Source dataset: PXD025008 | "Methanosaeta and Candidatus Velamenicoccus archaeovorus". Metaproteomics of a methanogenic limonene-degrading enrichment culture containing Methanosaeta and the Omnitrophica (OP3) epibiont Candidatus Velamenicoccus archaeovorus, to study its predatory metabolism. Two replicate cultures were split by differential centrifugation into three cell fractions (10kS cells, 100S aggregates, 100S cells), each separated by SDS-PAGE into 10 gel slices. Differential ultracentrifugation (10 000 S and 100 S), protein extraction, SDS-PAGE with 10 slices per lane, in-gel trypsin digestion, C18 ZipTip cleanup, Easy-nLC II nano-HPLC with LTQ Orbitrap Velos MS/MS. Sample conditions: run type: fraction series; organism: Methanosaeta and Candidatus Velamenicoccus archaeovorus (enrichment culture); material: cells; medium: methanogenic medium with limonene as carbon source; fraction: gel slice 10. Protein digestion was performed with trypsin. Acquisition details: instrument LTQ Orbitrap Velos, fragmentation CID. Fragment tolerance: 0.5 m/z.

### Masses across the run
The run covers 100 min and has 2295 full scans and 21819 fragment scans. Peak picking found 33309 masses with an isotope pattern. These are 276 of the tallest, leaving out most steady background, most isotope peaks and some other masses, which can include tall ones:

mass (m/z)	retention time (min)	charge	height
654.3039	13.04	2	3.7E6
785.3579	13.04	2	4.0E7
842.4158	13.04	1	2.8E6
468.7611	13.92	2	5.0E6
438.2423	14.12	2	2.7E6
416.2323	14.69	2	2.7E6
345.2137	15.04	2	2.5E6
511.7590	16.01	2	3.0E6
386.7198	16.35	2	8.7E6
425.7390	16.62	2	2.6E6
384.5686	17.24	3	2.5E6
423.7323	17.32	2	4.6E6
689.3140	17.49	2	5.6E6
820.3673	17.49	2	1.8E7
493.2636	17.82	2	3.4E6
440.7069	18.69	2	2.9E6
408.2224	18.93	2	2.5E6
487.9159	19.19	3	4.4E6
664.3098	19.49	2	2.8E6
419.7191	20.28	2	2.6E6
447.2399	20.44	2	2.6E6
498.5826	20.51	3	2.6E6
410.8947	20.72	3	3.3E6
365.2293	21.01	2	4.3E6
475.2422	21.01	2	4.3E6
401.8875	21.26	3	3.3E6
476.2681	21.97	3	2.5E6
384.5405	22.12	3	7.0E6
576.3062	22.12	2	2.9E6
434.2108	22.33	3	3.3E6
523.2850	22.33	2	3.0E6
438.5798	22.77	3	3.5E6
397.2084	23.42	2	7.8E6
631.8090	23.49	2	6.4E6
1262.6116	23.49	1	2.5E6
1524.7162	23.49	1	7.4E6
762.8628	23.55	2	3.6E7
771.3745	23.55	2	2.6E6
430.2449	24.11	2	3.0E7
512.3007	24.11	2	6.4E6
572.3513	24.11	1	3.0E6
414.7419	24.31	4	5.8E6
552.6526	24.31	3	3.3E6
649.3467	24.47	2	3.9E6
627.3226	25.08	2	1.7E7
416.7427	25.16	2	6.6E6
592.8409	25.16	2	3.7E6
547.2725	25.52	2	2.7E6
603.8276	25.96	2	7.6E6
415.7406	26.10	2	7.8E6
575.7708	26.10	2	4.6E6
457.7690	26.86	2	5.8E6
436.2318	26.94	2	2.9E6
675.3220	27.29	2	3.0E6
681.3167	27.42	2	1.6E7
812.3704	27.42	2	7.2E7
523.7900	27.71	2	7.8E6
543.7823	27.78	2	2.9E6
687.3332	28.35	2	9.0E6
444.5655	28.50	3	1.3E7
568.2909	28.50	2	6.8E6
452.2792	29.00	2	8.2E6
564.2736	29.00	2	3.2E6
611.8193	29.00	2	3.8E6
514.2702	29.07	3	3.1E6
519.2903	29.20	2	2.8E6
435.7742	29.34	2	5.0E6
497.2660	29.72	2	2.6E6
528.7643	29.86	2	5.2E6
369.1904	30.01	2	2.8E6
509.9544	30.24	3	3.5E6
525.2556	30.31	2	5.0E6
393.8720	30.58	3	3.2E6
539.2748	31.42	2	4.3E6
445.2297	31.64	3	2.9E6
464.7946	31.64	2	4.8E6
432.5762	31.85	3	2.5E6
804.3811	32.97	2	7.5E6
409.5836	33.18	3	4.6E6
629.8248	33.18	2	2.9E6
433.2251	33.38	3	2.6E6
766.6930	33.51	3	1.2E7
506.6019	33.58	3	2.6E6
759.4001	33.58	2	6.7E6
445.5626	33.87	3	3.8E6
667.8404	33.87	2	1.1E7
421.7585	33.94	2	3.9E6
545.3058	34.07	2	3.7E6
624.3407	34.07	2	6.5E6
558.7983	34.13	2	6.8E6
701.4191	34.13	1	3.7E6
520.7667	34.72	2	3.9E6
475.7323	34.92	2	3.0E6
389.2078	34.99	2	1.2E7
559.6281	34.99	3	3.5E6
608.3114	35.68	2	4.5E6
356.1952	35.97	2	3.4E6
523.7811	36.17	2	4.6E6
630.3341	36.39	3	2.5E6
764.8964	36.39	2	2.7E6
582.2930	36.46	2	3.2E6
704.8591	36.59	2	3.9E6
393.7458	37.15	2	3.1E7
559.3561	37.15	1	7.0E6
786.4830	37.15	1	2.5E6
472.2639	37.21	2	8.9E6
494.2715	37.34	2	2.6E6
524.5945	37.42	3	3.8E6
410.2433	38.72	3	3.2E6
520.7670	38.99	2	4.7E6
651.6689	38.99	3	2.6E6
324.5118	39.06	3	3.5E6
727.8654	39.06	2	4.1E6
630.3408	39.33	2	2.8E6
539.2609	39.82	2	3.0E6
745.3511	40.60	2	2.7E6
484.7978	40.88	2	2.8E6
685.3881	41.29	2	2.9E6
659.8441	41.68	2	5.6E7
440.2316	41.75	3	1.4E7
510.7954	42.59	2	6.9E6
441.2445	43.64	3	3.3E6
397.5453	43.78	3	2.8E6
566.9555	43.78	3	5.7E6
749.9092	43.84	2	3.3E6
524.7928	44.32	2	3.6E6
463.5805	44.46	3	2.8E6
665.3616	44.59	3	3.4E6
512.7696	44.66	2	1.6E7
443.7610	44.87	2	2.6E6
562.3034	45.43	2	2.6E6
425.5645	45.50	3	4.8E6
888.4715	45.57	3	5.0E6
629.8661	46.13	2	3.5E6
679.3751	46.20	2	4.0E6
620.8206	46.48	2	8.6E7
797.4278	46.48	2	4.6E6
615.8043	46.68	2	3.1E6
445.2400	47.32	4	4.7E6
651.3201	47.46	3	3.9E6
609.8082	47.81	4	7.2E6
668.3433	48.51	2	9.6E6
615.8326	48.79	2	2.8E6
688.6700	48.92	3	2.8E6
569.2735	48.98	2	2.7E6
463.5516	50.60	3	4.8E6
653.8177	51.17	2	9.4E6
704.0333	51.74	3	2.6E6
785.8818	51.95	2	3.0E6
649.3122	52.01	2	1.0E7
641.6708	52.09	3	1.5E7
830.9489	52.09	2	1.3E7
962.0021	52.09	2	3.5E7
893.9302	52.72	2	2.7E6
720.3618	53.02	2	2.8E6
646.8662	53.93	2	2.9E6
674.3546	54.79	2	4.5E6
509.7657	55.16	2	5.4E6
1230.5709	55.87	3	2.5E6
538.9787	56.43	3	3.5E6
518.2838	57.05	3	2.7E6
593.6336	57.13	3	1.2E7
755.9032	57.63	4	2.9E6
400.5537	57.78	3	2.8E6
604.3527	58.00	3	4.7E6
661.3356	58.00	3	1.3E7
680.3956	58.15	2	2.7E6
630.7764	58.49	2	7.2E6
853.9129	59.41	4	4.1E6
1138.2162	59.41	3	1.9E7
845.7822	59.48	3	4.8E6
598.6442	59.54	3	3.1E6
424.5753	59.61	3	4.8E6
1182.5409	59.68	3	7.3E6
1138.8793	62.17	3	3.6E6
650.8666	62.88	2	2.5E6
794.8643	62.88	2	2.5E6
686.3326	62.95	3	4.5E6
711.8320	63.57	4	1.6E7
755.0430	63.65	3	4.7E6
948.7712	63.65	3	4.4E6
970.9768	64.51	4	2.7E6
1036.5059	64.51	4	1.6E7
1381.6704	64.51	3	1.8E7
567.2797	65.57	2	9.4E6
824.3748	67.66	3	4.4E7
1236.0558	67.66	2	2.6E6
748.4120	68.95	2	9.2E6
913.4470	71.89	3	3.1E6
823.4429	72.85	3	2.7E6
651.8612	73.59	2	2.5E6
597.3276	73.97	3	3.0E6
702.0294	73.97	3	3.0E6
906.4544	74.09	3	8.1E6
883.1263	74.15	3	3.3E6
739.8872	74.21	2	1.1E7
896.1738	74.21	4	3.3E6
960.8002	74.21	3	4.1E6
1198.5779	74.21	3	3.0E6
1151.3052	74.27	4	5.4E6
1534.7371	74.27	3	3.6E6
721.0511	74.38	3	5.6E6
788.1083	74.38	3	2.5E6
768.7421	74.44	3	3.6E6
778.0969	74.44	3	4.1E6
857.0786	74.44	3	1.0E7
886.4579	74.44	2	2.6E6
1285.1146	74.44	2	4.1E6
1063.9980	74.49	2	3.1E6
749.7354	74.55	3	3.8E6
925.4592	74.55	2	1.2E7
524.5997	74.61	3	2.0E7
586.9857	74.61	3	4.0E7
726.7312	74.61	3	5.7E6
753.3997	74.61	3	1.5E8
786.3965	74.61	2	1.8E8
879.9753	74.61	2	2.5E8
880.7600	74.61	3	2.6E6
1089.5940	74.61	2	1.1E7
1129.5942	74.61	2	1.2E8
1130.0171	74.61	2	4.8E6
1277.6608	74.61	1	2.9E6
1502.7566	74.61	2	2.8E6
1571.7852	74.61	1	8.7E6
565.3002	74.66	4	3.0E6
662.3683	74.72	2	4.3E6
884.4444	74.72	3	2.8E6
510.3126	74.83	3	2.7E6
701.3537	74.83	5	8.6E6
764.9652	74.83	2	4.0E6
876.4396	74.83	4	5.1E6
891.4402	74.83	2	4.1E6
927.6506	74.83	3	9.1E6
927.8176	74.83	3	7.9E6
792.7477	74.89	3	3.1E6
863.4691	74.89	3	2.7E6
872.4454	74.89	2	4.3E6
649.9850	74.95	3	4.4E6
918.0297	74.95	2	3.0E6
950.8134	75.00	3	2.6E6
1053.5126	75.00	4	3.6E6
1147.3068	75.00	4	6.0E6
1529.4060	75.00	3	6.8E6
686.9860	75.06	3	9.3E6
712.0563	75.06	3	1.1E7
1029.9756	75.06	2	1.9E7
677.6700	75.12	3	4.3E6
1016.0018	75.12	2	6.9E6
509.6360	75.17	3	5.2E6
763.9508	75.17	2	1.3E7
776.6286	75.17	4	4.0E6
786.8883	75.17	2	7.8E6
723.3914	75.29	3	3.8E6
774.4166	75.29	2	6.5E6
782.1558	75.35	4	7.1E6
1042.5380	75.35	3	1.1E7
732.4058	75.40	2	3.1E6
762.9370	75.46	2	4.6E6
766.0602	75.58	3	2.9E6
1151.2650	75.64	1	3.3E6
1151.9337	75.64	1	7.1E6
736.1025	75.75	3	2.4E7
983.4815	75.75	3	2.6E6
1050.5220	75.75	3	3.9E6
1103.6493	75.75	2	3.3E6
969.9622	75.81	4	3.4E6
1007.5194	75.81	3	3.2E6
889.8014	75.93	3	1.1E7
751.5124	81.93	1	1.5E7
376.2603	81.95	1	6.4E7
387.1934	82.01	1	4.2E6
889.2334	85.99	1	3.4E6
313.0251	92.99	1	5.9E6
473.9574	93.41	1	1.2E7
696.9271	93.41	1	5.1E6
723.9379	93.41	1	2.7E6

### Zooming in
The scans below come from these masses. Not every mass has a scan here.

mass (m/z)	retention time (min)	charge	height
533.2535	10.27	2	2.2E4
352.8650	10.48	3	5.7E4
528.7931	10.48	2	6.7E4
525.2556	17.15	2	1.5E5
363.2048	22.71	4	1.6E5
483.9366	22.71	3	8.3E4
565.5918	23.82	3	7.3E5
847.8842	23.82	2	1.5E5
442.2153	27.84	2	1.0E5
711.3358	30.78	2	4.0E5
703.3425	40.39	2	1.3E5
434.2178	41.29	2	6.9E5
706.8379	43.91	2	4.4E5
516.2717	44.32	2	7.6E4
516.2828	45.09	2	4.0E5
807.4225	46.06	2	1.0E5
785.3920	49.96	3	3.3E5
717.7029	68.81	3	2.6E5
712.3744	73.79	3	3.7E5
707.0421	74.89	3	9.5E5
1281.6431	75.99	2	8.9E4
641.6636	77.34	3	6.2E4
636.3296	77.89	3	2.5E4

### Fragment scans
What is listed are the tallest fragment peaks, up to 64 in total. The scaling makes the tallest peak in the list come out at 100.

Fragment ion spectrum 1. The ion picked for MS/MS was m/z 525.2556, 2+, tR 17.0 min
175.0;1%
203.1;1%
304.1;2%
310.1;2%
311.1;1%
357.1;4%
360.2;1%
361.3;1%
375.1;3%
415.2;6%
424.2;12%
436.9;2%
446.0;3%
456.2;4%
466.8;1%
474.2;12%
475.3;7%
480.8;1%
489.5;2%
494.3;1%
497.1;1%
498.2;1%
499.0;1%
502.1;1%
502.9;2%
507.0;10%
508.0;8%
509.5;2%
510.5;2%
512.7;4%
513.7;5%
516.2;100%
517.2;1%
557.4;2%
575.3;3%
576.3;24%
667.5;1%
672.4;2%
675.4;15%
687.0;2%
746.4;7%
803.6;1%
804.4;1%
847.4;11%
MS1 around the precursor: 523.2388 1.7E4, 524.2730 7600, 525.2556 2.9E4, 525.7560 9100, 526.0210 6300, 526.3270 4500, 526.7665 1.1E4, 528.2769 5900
Top hit: AMTAVTDNAR (0.99)
Matched peaks: 304.1 b3+; 357.1 b4-H2O+; 375.1 b4+; 415.2 y8-H2O++; 424.2 y8++; 456.2 b5-H2O+; 474.2 b5+; 475.3 y4+; 516.2 prec-H2O++; 575.3 b6+; 576.3 y5+; 675.4 y6+; 746.4 y7+; 847.4 y8+

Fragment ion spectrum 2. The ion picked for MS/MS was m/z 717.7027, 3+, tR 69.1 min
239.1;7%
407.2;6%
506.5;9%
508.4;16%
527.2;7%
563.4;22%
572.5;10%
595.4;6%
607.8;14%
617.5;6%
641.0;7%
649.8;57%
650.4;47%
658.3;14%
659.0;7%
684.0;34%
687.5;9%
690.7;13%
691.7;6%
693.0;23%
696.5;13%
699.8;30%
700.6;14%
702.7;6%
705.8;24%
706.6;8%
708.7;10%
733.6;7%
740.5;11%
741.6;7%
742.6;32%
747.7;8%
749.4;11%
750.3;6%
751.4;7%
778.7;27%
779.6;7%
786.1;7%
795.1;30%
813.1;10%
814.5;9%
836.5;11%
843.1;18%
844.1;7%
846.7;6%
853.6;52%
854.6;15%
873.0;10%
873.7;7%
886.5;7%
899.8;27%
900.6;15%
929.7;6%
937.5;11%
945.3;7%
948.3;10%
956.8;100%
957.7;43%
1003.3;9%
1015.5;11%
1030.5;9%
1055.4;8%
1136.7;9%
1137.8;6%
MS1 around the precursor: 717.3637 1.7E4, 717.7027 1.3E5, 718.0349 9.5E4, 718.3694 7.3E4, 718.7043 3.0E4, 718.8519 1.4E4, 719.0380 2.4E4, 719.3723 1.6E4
Top hit: IPETM(+15.99)NAISGLATSVSGVLM(+15.99)K (0.99)
Matched peaks: 407.2 y3+; 506.5 y4+; 563.4 y5+; 572.5 b11++; 607.8 b12++; 650.4 y6+; 658.3 b13++; 693.0 b14-H2O++; 742.6 b15-H2O++; 749.4 y7+; 750.3 y7+ M+1; 751.4 b15++; 786.1 b16-H2O++; 795.1 b16++; 814.5 b17-H2O++; 836.5 y8+; 873.0 b18++; 886.5 b8+; 929.7 b19++; 937.5 y9+; 1003.3 b20++; 1030.5 b10+

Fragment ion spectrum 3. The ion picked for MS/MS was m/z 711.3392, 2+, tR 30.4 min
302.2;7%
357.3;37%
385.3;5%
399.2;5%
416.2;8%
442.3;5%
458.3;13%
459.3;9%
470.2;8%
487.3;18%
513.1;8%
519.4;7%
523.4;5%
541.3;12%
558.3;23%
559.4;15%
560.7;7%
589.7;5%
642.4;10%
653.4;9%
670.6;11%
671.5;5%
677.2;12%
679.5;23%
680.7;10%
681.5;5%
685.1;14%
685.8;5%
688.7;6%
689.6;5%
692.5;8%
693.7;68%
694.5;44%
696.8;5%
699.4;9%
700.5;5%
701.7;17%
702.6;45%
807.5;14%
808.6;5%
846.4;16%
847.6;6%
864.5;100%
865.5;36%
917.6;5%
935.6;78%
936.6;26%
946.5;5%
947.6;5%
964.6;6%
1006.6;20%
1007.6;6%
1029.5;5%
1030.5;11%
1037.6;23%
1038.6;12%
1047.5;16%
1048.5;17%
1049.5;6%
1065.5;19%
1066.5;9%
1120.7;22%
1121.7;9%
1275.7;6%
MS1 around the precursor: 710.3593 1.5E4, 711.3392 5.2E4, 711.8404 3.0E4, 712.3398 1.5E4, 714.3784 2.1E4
Top hit: WDNAAGTM(+15.99)TTPLK (0.99)
Matched peaks: 302.2 b2+; 357.3 y3+; 399.2 b3-NH3+; 416.2 b3+; 458.3 y4+; 470.2 b4-NH3+; 487.3 b4+; 541.3 b5-NH3+; 558.3 b5+; 559.4 y5+; 560.7 y11++; 699.4 b7-NH3+; 700.5 b7-NH3+ M+1; 702.6 prec-H2O++; 807.5 y7+; 808.6 y7+ M+1; 846.4 b8-NH3+; 864.5 y8+; 865.5 y8+ M+1; 917.6 y9-H2O+; 935.6 y9+; 936.6 y9+ M+1; 946.5 b9-H2O+; 964.6 b9+; 1006.6 y10+; 1007.6 y10+ M+1; 1047.5 b10-H2O+; 1048.5 b10-NH3+; 1049.5 b10-NH3+ M+1; 1065.5 b10+; 1066.5 b10+ M+1; 1120.7 y11+; 1121.7 y11+ M+1; 1275.7 b12+

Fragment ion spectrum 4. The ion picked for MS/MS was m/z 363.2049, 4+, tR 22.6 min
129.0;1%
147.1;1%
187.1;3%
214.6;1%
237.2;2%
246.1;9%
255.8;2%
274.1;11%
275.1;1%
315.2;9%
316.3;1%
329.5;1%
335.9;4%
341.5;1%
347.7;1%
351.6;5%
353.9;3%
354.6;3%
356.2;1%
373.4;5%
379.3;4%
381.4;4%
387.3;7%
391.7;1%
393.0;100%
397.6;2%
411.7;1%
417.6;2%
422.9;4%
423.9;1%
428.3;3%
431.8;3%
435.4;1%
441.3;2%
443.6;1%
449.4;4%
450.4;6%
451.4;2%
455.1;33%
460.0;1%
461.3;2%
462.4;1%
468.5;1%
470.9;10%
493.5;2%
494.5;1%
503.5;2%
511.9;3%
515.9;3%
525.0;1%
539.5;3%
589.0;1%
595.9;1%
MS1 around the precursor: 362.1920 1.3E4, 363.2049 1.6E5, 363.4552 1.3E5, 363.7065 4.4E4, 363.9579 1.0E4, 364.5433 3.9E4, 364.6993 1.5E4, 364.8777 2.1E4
Top hit: SWVHGVNNKLPAK (0.99)
Matched peaks: 246.1 a2+; 274.1 b2+; 315.2 y3+; 393.0 y7++ or y11+++; 428.3 y4+; 455.1 y12+++; 470.9 y9++; 511.9 b9++

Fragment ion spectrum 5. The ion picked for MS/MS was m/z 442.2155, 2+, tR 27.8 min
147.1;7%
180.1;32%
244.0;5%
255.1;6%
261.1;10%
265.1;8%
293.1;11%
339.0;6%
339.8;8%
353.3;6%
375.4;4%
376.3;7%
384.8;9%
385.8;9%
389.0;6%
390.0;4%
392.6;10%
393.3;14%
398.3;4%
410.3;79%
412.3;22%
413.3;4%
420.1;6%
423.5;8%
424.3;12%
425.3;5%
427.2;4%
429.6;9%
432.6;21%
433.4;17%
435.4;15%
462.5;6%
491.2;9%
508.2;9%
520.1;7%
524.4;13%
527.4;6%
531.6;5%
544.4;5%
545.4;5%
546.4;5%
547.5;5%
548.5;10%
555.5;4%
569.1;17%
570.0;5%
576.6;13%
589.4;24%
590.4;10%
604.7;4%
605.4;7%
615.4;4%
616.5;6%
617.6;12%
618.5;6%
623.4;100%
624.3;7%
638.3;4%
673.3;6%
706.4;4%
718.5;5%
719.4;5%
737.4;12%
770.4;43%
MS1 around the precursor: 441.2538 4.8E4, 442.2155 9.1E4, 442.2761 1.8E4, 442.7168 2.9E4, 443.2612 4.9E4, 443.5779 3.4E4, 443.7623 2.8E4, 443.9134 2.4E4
Top hit: LM(+15.99)DDFVK (0.99)
Matched peaks: 147.1 y1+; 261.1 b2+; 393.3 y3+; 491.2 b4+; 508.2 y4+; 623.4 y5+; 624.3 y5+ M+1; 638.3 b5+; 719.4 b6-H2O+; 737.4 b6+; 770.4 y6+

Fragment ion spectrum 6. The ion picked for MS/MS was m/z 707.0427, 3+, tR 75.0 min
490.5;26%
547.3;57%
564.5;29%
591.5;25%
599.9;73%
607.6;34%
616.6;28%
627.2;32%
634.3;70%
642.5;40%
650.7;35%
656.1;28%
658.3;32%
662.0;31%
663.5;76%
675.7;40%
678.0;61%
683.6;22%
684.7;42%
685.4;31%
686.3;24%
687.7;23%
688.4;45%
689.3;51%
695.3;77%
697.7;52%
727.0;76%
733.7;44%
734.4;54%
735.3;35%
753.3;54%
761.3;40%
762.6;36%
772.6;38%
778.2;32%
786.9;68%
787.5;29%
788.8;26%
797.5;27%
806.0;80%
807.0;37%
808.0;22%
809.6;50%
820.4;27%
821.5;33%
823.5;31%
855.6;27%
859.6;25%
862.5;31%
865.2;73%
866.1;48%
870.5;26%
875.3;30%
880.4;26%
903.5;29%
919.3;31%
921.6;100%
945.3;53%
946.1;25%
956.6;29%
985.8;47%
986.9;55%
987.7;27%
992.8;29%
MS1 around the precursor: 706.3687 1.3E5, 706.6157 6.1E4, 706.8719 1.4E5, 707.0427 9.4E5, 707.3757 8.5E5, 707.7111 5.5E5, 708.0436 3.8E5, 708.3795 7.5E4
Top hit: IPETMNAISGLATSVSGVLMK (0.90)
Matched peaks: 490.5 y4+; 547.3 y5+; 564.5 b11++; 599.9 b12++; 634.3 y6+; 650.7 b13++; 733.7 y7+; 786.9 b16++; 820.4 y8+; 865.2 b18++; 870.5 b8+; 903.5 y9-H2O+; 921.6 y9+ or b19++; 992.8 y10+

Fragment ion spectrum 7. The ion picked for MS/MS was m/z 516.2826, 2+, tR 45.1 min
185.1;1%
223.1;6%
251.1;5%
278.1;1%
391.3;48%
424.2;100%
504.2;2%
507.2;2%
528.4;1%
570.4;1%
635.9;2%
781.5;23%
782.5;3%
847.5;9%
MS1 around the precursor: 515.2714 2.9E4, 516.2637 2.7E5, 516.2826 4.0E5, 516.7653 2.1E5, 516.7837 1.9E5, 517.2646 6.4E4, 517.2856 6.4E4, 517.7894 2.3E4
Top hit: IAPFVPEMK (0.75)
Matched peaks: 185.1 b2+; 278.1 y2+; 424.2 y7++; 528.4 b5+; 847.5 y7+

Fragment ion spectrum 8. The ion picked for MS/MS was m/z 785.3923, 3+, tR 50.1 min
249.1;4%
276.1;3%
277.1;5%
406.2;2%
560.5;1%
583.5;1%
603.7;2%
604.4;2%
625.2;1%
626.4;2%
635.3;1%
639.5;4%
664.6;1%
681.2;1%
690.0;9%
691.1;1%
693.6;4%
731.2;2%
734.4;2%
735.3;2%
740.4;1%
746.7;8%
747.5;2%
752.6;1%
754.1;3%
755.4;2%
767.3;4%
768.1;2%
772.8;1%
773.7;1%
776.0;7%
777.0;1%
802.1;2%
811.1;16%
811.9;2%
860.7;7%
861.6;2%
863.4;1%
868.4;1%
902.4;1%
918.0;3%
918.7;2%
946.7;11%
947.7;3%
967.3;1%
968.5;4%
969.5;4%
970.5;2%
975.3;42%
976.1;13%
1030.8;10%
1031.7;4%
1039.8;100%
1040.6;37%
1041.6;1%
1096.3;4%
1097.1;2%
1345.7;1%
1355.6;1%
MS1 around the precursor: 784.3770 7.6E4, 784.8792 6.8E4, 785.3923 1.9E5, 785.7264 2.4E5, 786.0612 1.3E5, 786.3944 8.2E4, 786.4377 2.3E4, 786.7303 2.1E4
Top hit: YLEGGDVEITASYPAGAIRDTR (0.99)
Matched peaks: 249.1 a2+; 276.1 y2+; 277.1 b2+; 603.7 y11++; 639.5 y12++; 690.0 y13++; 734.4 b7+; 746.7 y14++; 811.1 y15++; 860.7 y16++; 918.0 y17++; 946.7 y18++; 975.3 y19++; 1039.8 y20++ or b20++; 1096.3 y21++

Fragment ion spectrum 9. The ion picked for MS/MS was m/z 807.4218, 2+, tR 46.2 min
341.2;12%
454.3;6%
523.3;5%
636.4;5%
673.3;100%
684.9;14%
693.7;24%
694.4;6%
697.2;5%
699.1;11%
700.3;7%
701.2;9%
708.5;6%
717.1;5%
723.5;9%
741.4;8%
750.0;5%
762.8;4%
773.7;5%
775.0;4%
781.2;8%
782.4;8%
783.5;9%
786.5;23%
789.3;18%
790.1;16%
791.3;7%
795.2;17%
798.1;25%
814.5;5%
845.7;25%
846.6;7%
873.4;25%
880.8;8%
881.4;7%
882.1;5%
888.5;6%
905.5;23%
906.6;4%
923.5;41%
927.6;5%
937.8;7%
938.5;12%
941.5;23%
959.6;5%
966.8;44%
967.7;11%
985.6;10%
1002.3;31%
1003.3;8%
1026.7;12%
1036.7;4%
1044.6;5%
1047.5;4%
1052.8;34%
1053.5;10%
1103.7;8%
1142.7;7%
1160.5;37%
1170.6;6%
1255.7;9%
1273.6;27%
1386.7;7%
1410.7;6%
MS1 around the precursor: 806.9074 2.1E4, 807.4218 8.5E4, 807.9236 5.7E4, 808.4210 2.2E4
Top hit: NIIIGTESIPNEEGK (0.99)
Matched peaks: 341.2 b3+; 454.3 b4+; 673.3 y6+; 684.9 y13-H2O++; 741.4 b7+; 786.5 y7+; 873.4 y8+; 923.5 b9-H2O+; 941.5 b9+; 1002.3 y9+; 1003.3 y9+ M+1; 1142.7 y11-H2O+; 1160.5 y11+; 1255.7 y12-H2O+; 1273.6 y12+; 1386.7 y13+; 1410.7 b13+

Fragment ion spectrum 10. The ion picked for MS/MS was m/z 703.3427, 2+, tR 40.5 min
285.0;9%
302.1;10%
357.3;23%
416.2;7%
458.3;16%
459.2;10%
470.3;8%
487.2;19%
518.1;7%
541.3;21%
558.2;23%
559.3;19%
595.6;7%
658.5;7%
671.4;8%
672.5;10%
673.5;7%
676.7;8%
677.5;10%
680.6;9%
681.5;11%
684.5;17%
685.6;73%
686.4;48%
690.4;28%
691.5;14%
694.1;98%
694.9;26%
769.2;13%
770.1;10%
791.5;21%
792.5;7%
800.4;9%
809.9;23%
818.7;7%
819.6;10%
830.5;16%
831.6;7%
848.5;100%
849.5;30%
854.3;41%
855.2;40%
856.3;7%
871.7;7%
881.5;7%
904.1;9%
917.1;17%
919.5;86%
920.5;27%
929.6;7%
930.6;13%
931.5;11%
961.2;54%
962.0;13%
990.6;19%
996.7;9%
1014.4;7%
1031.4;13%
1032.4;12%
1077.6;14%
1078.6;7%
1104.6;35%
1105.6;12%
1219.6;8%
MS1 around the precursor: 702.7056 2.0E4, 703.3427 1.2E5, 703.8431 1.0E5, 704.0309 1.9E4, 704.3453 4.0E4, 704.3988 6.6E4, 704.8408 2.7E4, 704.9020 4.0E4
Relative to scan 3, this peptide measures about 15.99 Da lighter. The peaks in common include that scan's b2+, b3+, b4+, b5+, y3+ and y4+. Shifted by that mass: scan 3's y7+ to 791.5, y8+ to 848.5, y9+ to 919.5, y10+ to 990.6, y11+ to 1104.6.
Top hit: WDNAAGTMTTPLK (0.99)
Matched peaks: 302.1 b2+; 357.3 y3+; 416.2 b3+; 458.3 y4+; 470.3 b4-NH3+; 487.2 b4+; 541.3 b5-NH3+; 558.2 b5+; 690.4 y6+; 691.5 y6+ M+1; 694.1 prec-H2O++; 791.5 y7+; 792.5 y7+ M+1; 830.5 y8-H2O+; 831.6 y8-H2O+ M+1; 848.5 y8+; 849.5 y8+ M+1; 919.5 y9+; 920.5 y9+ M+1; 990.6 y10+; 1031.4 b10-H2O+; 1104.6 y11+; 1105.6 y11+ M+1; 1219.6 y12+

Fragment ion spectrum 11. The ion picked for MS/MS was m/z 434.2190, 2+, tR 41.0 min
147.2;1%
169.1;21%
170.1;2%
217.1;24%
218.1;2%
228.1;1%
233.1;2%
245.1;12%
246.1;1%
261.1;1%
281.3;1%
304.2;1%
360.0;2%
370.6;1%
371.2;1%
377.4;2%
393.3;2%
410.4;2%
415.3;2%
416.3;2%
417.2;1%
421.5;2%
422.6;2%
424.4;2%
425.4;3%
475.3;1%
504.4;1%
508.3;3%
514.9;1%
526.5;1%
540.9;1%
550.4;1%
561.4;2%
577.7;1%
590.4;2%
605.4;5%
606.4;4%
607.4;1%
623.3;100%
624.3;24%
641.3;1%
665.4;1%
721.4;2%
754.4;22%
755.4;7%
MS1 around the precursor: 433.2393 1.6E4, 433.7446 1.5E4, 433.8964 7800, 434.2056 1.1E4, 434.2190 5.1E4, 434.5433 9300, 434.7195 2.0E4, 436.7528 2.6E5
Against scan 5, this peptide measures about 15.99 Da lighter. Recurring here: scan 5's y3+, y4+ and y5+. Moved by the same mass: that scan's b2+ to 245.1, y6+ to 754.4.
Top hit: LMDDFVK (0.99)
Matched peaks: 217.1 a2+; 245.1 b2+; 393.3 y3+; 425.4 prec-H2O++; 508.3 y4+; 605.4 y5-H2O+; 623.3 y5+; 624.3 y5+ M+1; 754.4 y6+; 755.4 y6+ M+1

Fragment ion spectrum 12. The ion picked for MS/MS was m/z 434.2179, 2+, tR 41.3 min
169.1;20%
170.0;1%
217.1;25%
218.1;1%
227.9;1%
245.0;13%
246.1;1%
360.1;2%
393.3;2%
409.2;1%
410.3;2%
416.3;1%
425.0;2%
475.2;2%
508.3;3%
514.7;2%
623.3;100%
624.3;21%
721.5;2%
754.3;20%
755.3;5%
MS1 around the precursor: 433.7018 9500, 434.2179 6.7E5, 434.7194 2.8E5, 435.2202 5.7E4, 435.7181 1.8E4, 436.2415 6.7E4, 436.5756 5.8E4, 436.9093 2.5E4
Same precursor as scan 11 and at about the same time. The peaks in common include that scan's b2+, y3+, y4+, y5+ and y6+.
Top hit: LMDDFVK (0.99)
Matched peaks: 217.1 a2+; 245.0 b2+; 393.3 y3+; 425.0 prec-H2O++; 475.2 b4+; 508.3 y4+; 623.3 y5+; 624.3 y5+ M+1; 754.3 y6+; 755.3 y6+ M+1

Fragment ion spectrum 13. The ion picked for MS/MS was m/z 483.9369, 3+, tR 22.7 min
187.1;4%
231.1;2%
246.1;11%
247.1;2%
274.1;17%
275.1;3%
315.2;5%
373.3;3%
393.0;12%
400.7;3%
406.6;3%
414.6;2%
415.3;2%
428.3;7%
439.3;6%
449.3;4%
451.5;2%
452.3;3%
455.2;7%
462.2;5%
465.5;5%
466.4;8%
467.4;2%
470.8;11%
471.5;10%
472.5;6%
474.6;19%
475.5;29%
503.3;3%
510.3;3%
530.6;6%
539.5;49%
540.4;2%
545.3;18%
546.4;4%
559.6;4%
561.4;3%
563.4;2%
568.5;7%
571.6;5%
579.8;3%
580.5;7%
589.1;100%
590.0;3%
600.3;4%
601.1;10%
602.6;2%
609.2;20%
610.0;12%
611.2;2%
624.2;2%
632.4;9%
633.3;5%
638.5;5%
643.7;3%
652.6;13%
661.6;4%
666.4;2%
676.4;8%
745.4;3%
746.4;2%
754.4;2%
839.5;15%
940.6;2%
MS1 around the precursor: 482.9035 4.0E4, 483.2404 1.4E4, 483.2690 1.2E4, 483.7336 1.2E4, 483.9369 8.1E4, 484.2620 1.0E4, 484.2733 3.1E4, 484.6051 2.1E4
Same neutral mass as scan 4, at another charge and at about the same time. The peaks in common include that scan's b2+, y3+, y4+ and y9++.
Top hit: SWVHGVNNKLPAK (0.99)
Matched peaks: 246.1 a2+; 274.1 b2+; 315.2 y3+; 373.3 b3+; 393.0 y7++ or y11+++; 428.3 y4+; 470.8 y9++; 510.3 b4+; 539.5 y10++; 568.5 b10++; 589.1 y11++; 652.6 b12++; 666.4 b6+; 940.6 y9+

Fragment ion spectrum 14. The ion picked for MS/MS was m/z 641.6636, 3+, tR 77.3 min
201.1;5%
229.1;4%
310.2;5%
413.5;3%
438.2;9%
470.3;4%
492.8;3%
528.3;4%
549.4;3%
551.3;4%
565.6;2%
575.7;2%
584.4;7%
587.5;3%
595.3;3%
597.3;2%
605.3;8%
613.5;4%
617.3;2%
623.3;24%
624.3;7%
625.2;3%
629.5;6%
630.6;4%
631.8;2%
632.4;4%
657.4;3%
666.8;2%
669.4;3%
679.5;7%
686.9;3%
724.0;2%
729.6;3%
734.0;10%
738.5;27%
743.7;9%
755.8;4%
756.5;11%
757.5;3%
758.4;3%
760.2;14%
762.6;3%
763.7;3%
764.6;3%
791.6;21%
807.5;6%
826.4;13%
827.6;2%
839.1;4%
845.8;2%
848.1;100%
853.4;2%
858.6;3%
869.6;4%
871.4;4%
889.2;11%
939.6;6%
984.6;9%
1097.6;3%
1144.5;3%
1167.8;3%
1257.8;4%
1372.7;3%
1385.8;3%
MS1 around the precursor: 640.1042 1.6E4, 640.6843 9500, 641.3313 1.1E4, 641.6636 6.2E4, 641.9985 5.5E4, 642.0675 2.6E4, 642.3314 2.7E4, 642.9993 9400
Top hit: DIIDEAVDILM(+15.99)QLQYK (0.99)
Matched peaks: 201.1 a2+; 229.1 b2+; 310.2 y2+; 438.2 y3+; 470.3 y7++; 492.8 b9++; 549.4 b10++; 551.3 y4+; 584.4 y9++; 623.3 b11++; 657.4 b6+; 669.4 y11++; 679.5 y5+; 686.9 b12++; 734.0 y12++; 738.5 b7-H2O+; 743.7 b13++; 756.5 b7+; 757.5 b7+ M+1; 791.6 y13++; 807.5 b14++; 826.4 y6+; 827.6 y6+ M+1; 848.1 y14++; 871.4 b8+; 889.2 b15++; 939.6 y7+; 984.6 b9+; 1097.6 b10+; 1372.7 b12+

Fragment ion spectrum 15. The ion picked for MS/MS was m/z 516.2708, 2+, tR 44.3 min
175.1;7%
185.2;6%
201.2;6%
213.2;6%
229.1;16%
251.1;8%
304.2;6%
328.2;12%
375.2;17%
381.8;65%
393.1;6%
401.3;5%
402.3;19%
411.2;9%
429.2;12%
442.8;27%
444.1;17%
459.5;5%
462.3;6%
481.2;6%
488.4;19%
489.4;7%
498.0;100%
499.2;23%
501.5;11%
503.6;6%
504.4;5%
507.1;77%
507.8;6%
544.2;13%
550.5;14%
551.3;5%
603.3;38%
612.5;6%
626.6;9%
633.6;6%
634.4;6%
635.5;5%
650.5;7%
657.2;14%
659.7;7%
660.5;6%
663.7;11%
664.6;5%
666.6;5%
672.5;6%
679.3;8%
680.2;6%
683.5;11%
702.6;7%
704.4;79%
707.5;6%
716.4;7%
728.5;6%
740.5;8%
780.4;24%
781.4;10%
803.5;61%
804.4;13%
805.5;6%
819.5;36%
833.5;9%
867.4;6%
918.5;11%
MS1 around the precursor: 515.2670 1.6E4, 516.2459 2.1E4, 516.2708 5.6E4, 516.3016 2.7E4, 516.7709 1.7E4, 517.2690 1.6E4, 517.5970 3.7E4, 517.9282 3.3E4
Top hit: LDVTDLAER (0.99)
Matched peaks: 175.1 y1+; 201.2 a2+; 229.1 b2+; 304.2 y2+; 328.2 b3+; 375.2 y3+; 401.3 a4+; 402.3 y7++; 411.2 b4-H2O+; 429.2 b4+; 488.4 y4+; 489.4 y4+ M+1; 507.1 prec-H2O++; 544.2 b5+; 603.3 y5+; 657.2 b6+; 704.4 y6+; 728.5 b7+; 803.5 y7+; 804.4 y7+ M+1; 918.5 y8+

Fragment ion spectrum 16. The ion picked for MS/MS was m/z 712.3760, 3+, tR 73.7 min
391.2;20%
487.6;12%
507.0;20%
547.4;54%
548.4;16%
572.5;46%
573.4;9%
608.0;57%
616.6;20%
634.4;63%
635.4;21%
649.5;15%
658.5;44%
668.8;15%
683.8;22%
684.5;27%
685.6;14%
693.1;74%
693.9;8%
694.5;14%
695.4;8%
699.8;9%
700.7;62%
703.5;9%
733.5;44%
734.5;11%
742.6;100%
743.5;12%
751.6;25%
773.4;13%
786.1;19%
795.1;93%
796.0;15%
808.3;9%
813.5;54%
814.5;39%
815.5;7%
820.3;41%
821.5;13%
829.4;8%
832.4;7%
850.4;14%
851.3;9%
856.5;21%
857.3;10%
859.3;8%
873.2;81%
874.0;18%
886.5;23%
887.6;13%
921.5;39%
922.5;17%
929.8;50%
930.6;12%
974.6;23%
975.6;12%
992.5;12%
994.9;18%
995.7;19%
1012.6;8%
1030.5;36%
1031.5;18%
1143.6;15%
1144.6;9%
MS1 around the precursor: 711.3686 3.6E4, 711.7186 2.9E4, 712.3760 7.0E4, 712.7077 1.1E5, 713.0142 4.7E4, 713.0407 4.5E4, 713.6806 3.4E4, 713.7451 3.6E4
Relative to scan 2, the neutral mass is about 15.98 Da lighter. The peaks in common include that scan's b10+, b11++, b12++, b13++, b15++, b16++, b18++ and b19++. Shifted by that mass, divided by the ion's charge: that scan's b20++ to 994.9, y3+ to 391.2, y5+ to 547.4, y6+ to 634.4, y7+ to 733.5.
Top hit: IPETM(+15.99)NAISGLATSVSGVLMK (0.99)
Matched peaks: 391.2 y3+; 507.0 b10-H2O++; 547.4 y5+; 548.4 y5+ M+1; 572.5 b11++; 608.0 b12++; 634.4 y6+; 635.4 y6+ M+1; 649.5 b13-H2O++; 658.5 b13++; 693.1 b14-H2O++; 733.5 y7+; 734.5 y7+ M+1; 742.6 b15-H2O++; 751.6 b15++; 773.4 b7+; 786.1 b16-H2O++; 795.1 b16++; 820.3 y8+; 821.5 y8+ M+1; 873.2 b18++; 886.5 b8+; 887.6 b8+ M+1; 921.5 y9+; 922.5 y9+ M+1; 929.8 b19++; 974.6 y10-H2O+; 975.6 y10-H2O+ M+1; 992.5 y10+; 994.9 b20++; 1030.5 b10+; 1031.5 b10+ M+1; 1143.6 b11+; 1144.6 b11+ M+1

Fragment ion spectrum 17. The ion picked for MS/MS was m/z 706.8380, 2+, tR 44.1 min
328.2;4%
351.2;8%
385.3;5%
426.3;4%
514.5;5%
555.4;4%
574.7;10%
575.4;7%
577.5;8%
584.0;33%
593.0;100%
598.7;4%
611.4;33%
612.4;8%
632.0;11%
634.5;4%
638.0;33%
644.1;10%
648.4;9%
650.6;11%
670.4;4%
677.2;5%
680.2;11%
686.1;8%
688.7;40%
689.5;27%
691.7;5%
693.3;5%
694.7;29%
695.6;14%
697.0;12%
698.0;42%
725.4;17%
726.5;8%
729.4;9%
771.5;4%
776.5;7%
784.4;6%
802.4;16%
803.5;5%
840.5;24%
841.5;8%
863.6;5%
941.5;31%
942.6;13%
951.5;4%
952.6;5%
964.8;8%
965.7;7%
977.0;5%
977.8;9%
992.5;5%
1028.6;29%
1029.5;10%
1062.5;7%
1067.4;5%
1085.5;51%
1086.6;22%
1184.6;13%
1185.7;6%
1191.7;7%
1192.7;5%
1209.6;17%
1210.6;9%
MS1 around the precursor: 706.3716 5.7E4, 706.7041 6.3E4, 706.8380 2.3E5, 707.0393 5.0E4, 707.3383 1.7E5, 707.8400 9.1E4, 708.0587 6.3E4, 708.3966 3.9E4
Top hit: IDVGSTDNPYFGK (0.99)
Matched peaks: 328.2 b3+; 351.2 y3+; 385.3 b4+; 555.4 b6-H2O+; 584.0 y11-H2O++; 593.0 y11++; 611.4 y5+; 612.4 y5+ M+1; 650.6 y12++; 670.4 b7-H2O+; 698.0 prec-H2O++; 725.4 y6+; 726.5 y6+ M+1; 784.4 b8-H2O+; 802.4 b8+; 803.5 b8+ M+1; 840.5 y7+; 841.5 y7+ M+1; 941.5 y8+; 942.6 y8+ M+1; 1028.6 y9+; 1029.5 y9+ M+1; 1062.5 b10+; 1085.5 y10+; 1086.6 y10+ M+1; 1184.6 y11+; 1185.7 y11+ M+1; 1191.7 b11-H2O+; 1209.6 b11+; 1210.6 b11+ M+1

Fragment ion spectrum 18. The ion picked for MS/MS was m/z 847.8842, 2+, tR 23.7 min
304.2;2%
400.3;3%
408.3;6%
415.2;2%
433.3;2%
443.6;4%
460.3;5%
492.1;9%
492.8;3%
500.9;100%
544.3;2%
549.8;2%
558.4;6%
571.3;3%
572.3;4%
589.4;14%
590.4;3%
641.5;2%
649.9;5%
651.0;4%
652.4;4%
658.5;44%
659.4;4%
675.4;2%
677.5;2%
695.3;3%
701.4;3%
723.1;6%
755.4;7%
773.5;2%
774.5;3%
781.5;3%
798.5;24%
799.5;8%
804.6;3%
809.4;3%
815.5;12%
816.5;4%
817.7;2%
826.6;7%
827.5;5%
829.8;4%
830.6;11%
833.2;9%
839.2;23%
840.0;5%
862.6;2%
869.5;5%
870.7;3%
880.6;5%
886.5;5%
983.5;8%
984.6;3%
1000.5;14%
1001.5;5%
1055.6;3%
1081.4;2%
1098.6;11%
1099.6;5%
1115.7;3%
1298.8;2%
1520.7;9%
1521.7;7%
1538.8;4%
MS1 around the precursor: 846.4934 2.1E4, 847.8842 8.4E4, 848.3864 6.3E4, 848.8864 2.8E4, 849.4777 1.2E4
Top hit: SYESIDNAPEERER (0.99)
Matched peaks: 304.2 y2+; 460.3 y3+; 500.9 y8++; 558.4 y9++; 571.3 y4-H2O+; 572.3 y4-NH3+; 589.4 y4+; 590.4 y4+ M+1; 658.5 y11++; 677.5 b6-H2O+; 695.3 b6+; 701.4 y5-NH3+; 723.1 y12++; 798.5 y6-NH3+; 799.5 y6-NH3+ M+1; 804.6 y13++; 809.4 b7+; 815.5 y6+; 816.5 y6+ M+1; 839.2 prec-H2O++; 862.6 b8-H2O+; 869.5 y7-NH3+; 870.7 y7-NH3+ M+1; 880.6 b8+; 886.5 y7+; 983.5 y8-NH3+; 984.6 y8-NH3+ M+1; 1000.5 y8+; 1001.5 y8+ M+1; 1098.6 y9-NH3+; 1099.6 y9-NH3+ M+1; 1115.7 y9+; 1520.7 b13+; 1521.7 b13+ M+1

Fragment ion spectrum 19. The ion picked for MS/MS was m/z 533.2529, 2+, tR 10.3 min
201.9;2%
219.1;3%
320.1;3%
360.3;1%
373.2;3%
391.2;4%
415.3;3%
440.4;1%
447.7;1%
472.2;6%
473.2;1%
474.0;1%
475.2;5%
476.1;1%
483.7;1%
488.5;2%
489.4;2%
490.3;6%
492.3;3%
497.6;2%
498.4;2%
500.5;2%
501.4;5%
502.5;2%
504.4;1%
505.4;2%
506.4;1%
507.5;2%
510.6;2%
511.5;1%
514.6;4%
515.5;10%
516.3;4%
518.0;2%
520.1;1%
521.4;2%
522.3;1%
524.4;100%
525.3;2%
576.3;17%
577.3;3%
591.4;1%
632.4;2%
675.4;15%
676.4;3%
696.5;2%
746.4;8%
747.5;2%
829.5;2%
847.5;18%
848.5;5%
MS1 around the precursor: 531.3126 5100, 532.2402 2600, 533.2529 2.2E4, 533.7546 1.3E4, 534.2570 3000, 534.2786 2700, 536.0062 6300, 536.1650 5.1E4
Compared with scan 1, the neutral mass is about 15.99 Da heavier. Shared peaks include that scan's y4+, y5+, y6+, y7+ and y8+. Shifted by that mass: scan 1's b3+ to 320.1, b4+ to 391.2, b5+ to 490.3.
Top hit: AM(+15.99)TAVTDNAR (0.99)
Matched peaks: 219.1 b2+; 320.1 b3+; 373.2 b4-H2O+; 391.2 b4+; 415.3 y8-H2O++; 472.2 b5-H2O+; 473.2 b5-H2O+ M+1; 475.2 y4+; 476.1 y4+ M+1; 490.3 b5+; 524.4 prec-H2O++; 576.3 y5+; 577.3 y5+ M+1; 675.4 y6+; 676.4 y6+ M+1; 746.4 y7+; 747.5 y7+ M+1; 829.5 y8-H2O+; 847.5 y8+; 848.5 y8+ M+1

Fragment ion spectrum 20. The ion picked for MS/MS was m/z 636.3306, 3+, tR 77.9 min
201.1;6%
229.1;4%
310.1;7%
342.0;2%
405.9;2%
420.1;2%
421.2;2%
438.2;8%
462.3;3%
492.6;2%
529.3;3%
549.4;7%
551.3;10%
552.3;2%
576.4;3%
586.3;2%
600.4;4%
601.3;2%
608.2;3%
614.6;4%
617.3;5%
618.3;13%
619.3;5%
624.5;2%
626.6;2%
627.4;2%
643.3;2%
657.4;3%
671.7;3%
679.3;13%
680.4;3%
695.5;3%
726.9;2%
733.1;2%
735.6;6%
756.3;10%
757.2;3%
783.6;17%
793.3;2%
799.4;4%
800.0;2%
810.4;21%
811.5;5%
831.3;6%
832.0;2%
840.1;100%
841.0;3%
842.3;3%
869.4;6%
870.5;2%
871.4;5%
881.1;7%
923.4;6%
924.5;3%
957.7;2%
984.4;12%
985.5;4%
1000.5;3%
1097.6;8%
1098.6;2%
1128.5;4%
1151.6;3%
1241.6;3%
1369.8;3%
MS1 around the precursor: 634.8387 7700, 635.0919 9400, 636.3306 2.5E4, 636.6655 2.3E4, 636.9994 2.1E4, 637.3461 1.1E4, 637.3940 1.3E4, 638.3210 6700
Against scan 14, the neutral mass is about 16.00 Da lighter. Recurring here: scan 14's b8+, b9+, b10+, b10++, y2+, y3+, y4+ and y5+. Shifted by that mass, divided by the ion's charge: scan 14's b14++ to 799.4, y6+ to 810.4, y7+ to 923.4, y7++ to 462.3, y9++ to 576.4.
Top hit: DIIDEAVDILMQLQYK (0.99)
Matched peaks: 201.1 a2+; 229.1 b2+; 310.1 y2+; 421.2 y3-NH3+; 438.2 y3+; 462.3 y7++; 549.4 b10++; 551.3 y4+; 552.3 y4+ M+1; 576.4 y9++; 586.3 b5+; 657.4 b6+; 679.3 y5+; 680.4 y5+ M+1; 756.3 b7+; 757.2 b7+ M+1; 783.6 y13++; 793.3 y6-NH3+; 799.4 b14++; 810.4 y6+; 811.5 y6+ M+1; 840.1 y14++; 871.4 b8+; 923.4 y7+; 924.5 y7+ M+1; 984.4 b9+; 985.5 b9+ M+1; 1097.6 b10+; 1098.6 b10+ M+1; 1151.6 y9+

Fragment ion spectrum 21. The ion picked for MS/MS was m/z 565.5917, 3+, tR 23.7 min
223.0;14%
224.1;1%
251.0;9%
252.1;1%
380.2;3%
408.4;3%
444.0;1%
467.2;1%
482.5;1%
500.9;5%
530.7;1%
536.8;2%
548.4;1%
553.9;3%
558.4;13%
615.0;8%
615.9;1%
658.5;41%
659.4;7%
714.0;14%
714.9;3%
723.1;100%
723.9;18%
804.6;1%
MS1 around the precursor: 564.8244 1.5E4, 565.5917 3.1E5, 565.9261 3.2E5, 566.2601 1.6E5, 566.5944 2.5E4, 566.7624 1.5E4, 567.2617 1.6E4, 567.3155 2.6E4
Same neutral mass as scan 18, at another charge and at about the same time. The peaks in common include that scan's y8++, y9++, y11++ and y12++.
Top hit: SYESIDNAPEERER (0.99)
Matched peaks: 223.0 a2+; 251.0 b2+; 380.2 b3+; 408.4 y6++; 500.9 y8++; 553.9 b10++; 558.4 y9++; 615.0 y10++; 658.5 y11++; 714.0 y12-H2O++; 723.1 y12++

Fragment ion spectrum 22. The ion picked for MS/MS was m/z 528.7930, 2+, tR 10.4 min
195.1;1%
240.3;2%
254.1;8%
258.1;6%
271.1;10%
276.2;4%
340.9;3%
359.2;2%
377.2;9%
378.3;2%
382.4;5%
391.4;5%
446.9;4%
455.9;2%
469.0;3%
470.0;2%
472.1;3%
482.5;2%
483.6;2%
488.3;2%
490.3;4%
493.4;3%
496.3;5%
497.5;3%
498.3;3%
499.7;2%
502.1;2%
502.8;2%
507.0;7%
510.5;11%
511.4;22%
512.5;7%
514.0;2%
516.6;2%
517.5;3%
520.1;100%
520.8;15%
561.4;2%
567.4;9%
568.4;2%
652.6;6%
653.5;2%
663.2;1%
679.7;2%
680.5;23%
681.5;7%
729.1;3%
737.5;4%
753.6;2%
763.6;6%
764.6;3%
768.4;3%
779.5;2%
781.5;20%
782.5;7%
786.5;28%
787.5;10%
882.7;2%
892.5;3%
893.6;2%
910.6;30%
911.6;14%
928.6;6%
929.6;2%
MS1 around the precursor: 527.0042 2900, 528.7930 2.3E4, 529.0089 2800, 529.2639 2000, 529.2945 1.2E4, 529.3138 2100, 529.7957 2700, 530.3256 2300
Top hit: NRPGAALTEK (0.99)
Matched peaks: 254.1 b2-NH3+; 258.1 y2-H2O+; 271.1 b2+; 276.2 y2+; 377.2 y3+; 378.3 y3+ M+1; 490.3 y4+; 496.3 b5+; 520.1 prec-H2O++; 567.4 b6+; 568.4 b6+ M+1; 680.5 b7+; 681.5 b7+ M+1; 763.6 b8-H2O+; 768.4 y8-H2O+; 781.5 b8+; 782.5 b8+ M+1; 786.5 y8+; 787.5 y8+ M+1; 892.5 b9-H2O+; 910.6 b9+; 911.6 b9+ M+1

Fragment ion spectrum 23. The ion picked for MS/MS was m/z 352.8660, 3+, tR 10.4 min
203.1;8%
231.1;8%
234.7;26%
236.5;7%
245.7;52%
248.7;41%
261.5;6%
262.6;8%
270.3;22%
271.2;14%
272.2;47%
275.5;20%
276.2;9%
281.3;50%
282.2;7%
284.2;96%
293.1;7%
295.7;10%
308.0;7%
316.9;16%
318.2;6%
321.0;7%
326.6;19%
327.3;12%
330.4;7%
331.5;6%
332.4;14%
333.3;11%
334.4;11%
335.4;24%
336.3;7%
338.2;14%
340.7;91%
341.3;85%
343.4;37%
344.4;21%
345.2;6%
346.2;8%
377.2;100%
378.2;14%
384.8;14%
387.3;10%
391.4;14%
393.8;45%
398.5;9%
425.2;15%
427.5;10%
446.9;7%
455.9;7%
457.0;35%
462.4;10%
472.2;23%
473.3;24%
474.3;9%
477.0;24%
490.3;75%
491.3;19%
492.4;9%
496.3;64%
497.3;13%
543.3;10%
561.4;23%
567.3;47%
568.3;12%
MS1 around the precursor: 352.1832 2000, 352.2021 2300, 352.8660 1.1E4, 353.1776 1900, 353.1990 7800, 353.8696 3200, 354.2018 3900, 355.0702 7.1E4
Same neutral mass as scan 22, in a different charge state and at about the same time. Shared peaks include that scan's b5+, b6+, y2+, y3+ and y4+.
Top hit: NRPGAALTEK (0.99)
Matched peaks: 248.7 b5++; 276.2 y2+; 281.3 y5++; 284.2 b6++; 316.9 y6++; 340.7 b7++; 377.2 y3+; 378.2 y3+ M+1; 391.4 b8++; 393.8 y8++; 425.2 b4+; 455.9 b9++; 473.3 y4-NH3+; 474.3 y4-NH3+ M+1; 490.3 y4+; 491.3 y4+ M+1; 496.3 b5+; 497.3 b5+ M+1; 561.4 y5+; 567.3 b6+; 568.3 b6+ M+1

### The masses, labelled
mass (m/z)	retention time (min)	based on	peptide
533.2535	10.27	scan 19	AM(+15.99)TAVTDNAR
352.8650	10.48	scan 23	NRPGAALTEK
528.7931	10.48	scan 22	NRPGAALTEK
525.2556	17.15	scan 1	AMTAVTDNAR
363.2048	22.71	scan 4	SWVHGVNNKLPAK
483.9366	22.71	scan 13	SWVHGVNNKLPAK
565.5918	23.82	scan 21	SYESIDNAPEERER
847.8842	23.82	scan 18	SYESIDNAPEERER
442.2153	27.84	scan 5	LM(+15.99)DDFVK
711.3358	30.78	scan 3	WDNAAGTM(+15.99)TTPLK
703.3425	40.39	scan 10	WDNAAGTMTTPLK
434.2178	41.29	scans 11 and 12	LMDDFVK
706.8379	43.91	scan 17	IDVGSTDNPYFGK
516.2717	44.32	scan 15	LDVTDLAER
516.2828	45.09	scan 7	IAPFVPEMK (uncertain)
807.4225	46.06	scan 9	NIIIGTESIPNEEGK
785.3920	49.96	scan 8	YLEGGDVEITASYPAGAIRDTR
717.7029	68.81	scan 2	IPETM(+15.99)NAISGLATSVSGVLM(+15.99)K
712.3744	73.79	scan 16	IPETM(+15.99)NAISGLATSVSGVLMK
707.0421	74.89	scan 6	IPETMNAISGLATSVSGVLMK
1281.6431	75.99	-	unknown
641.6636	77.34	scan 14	DIIDEAVDILM(+15.99)QLQYK
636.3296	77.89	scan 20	DIIDEAVDILMQLQYK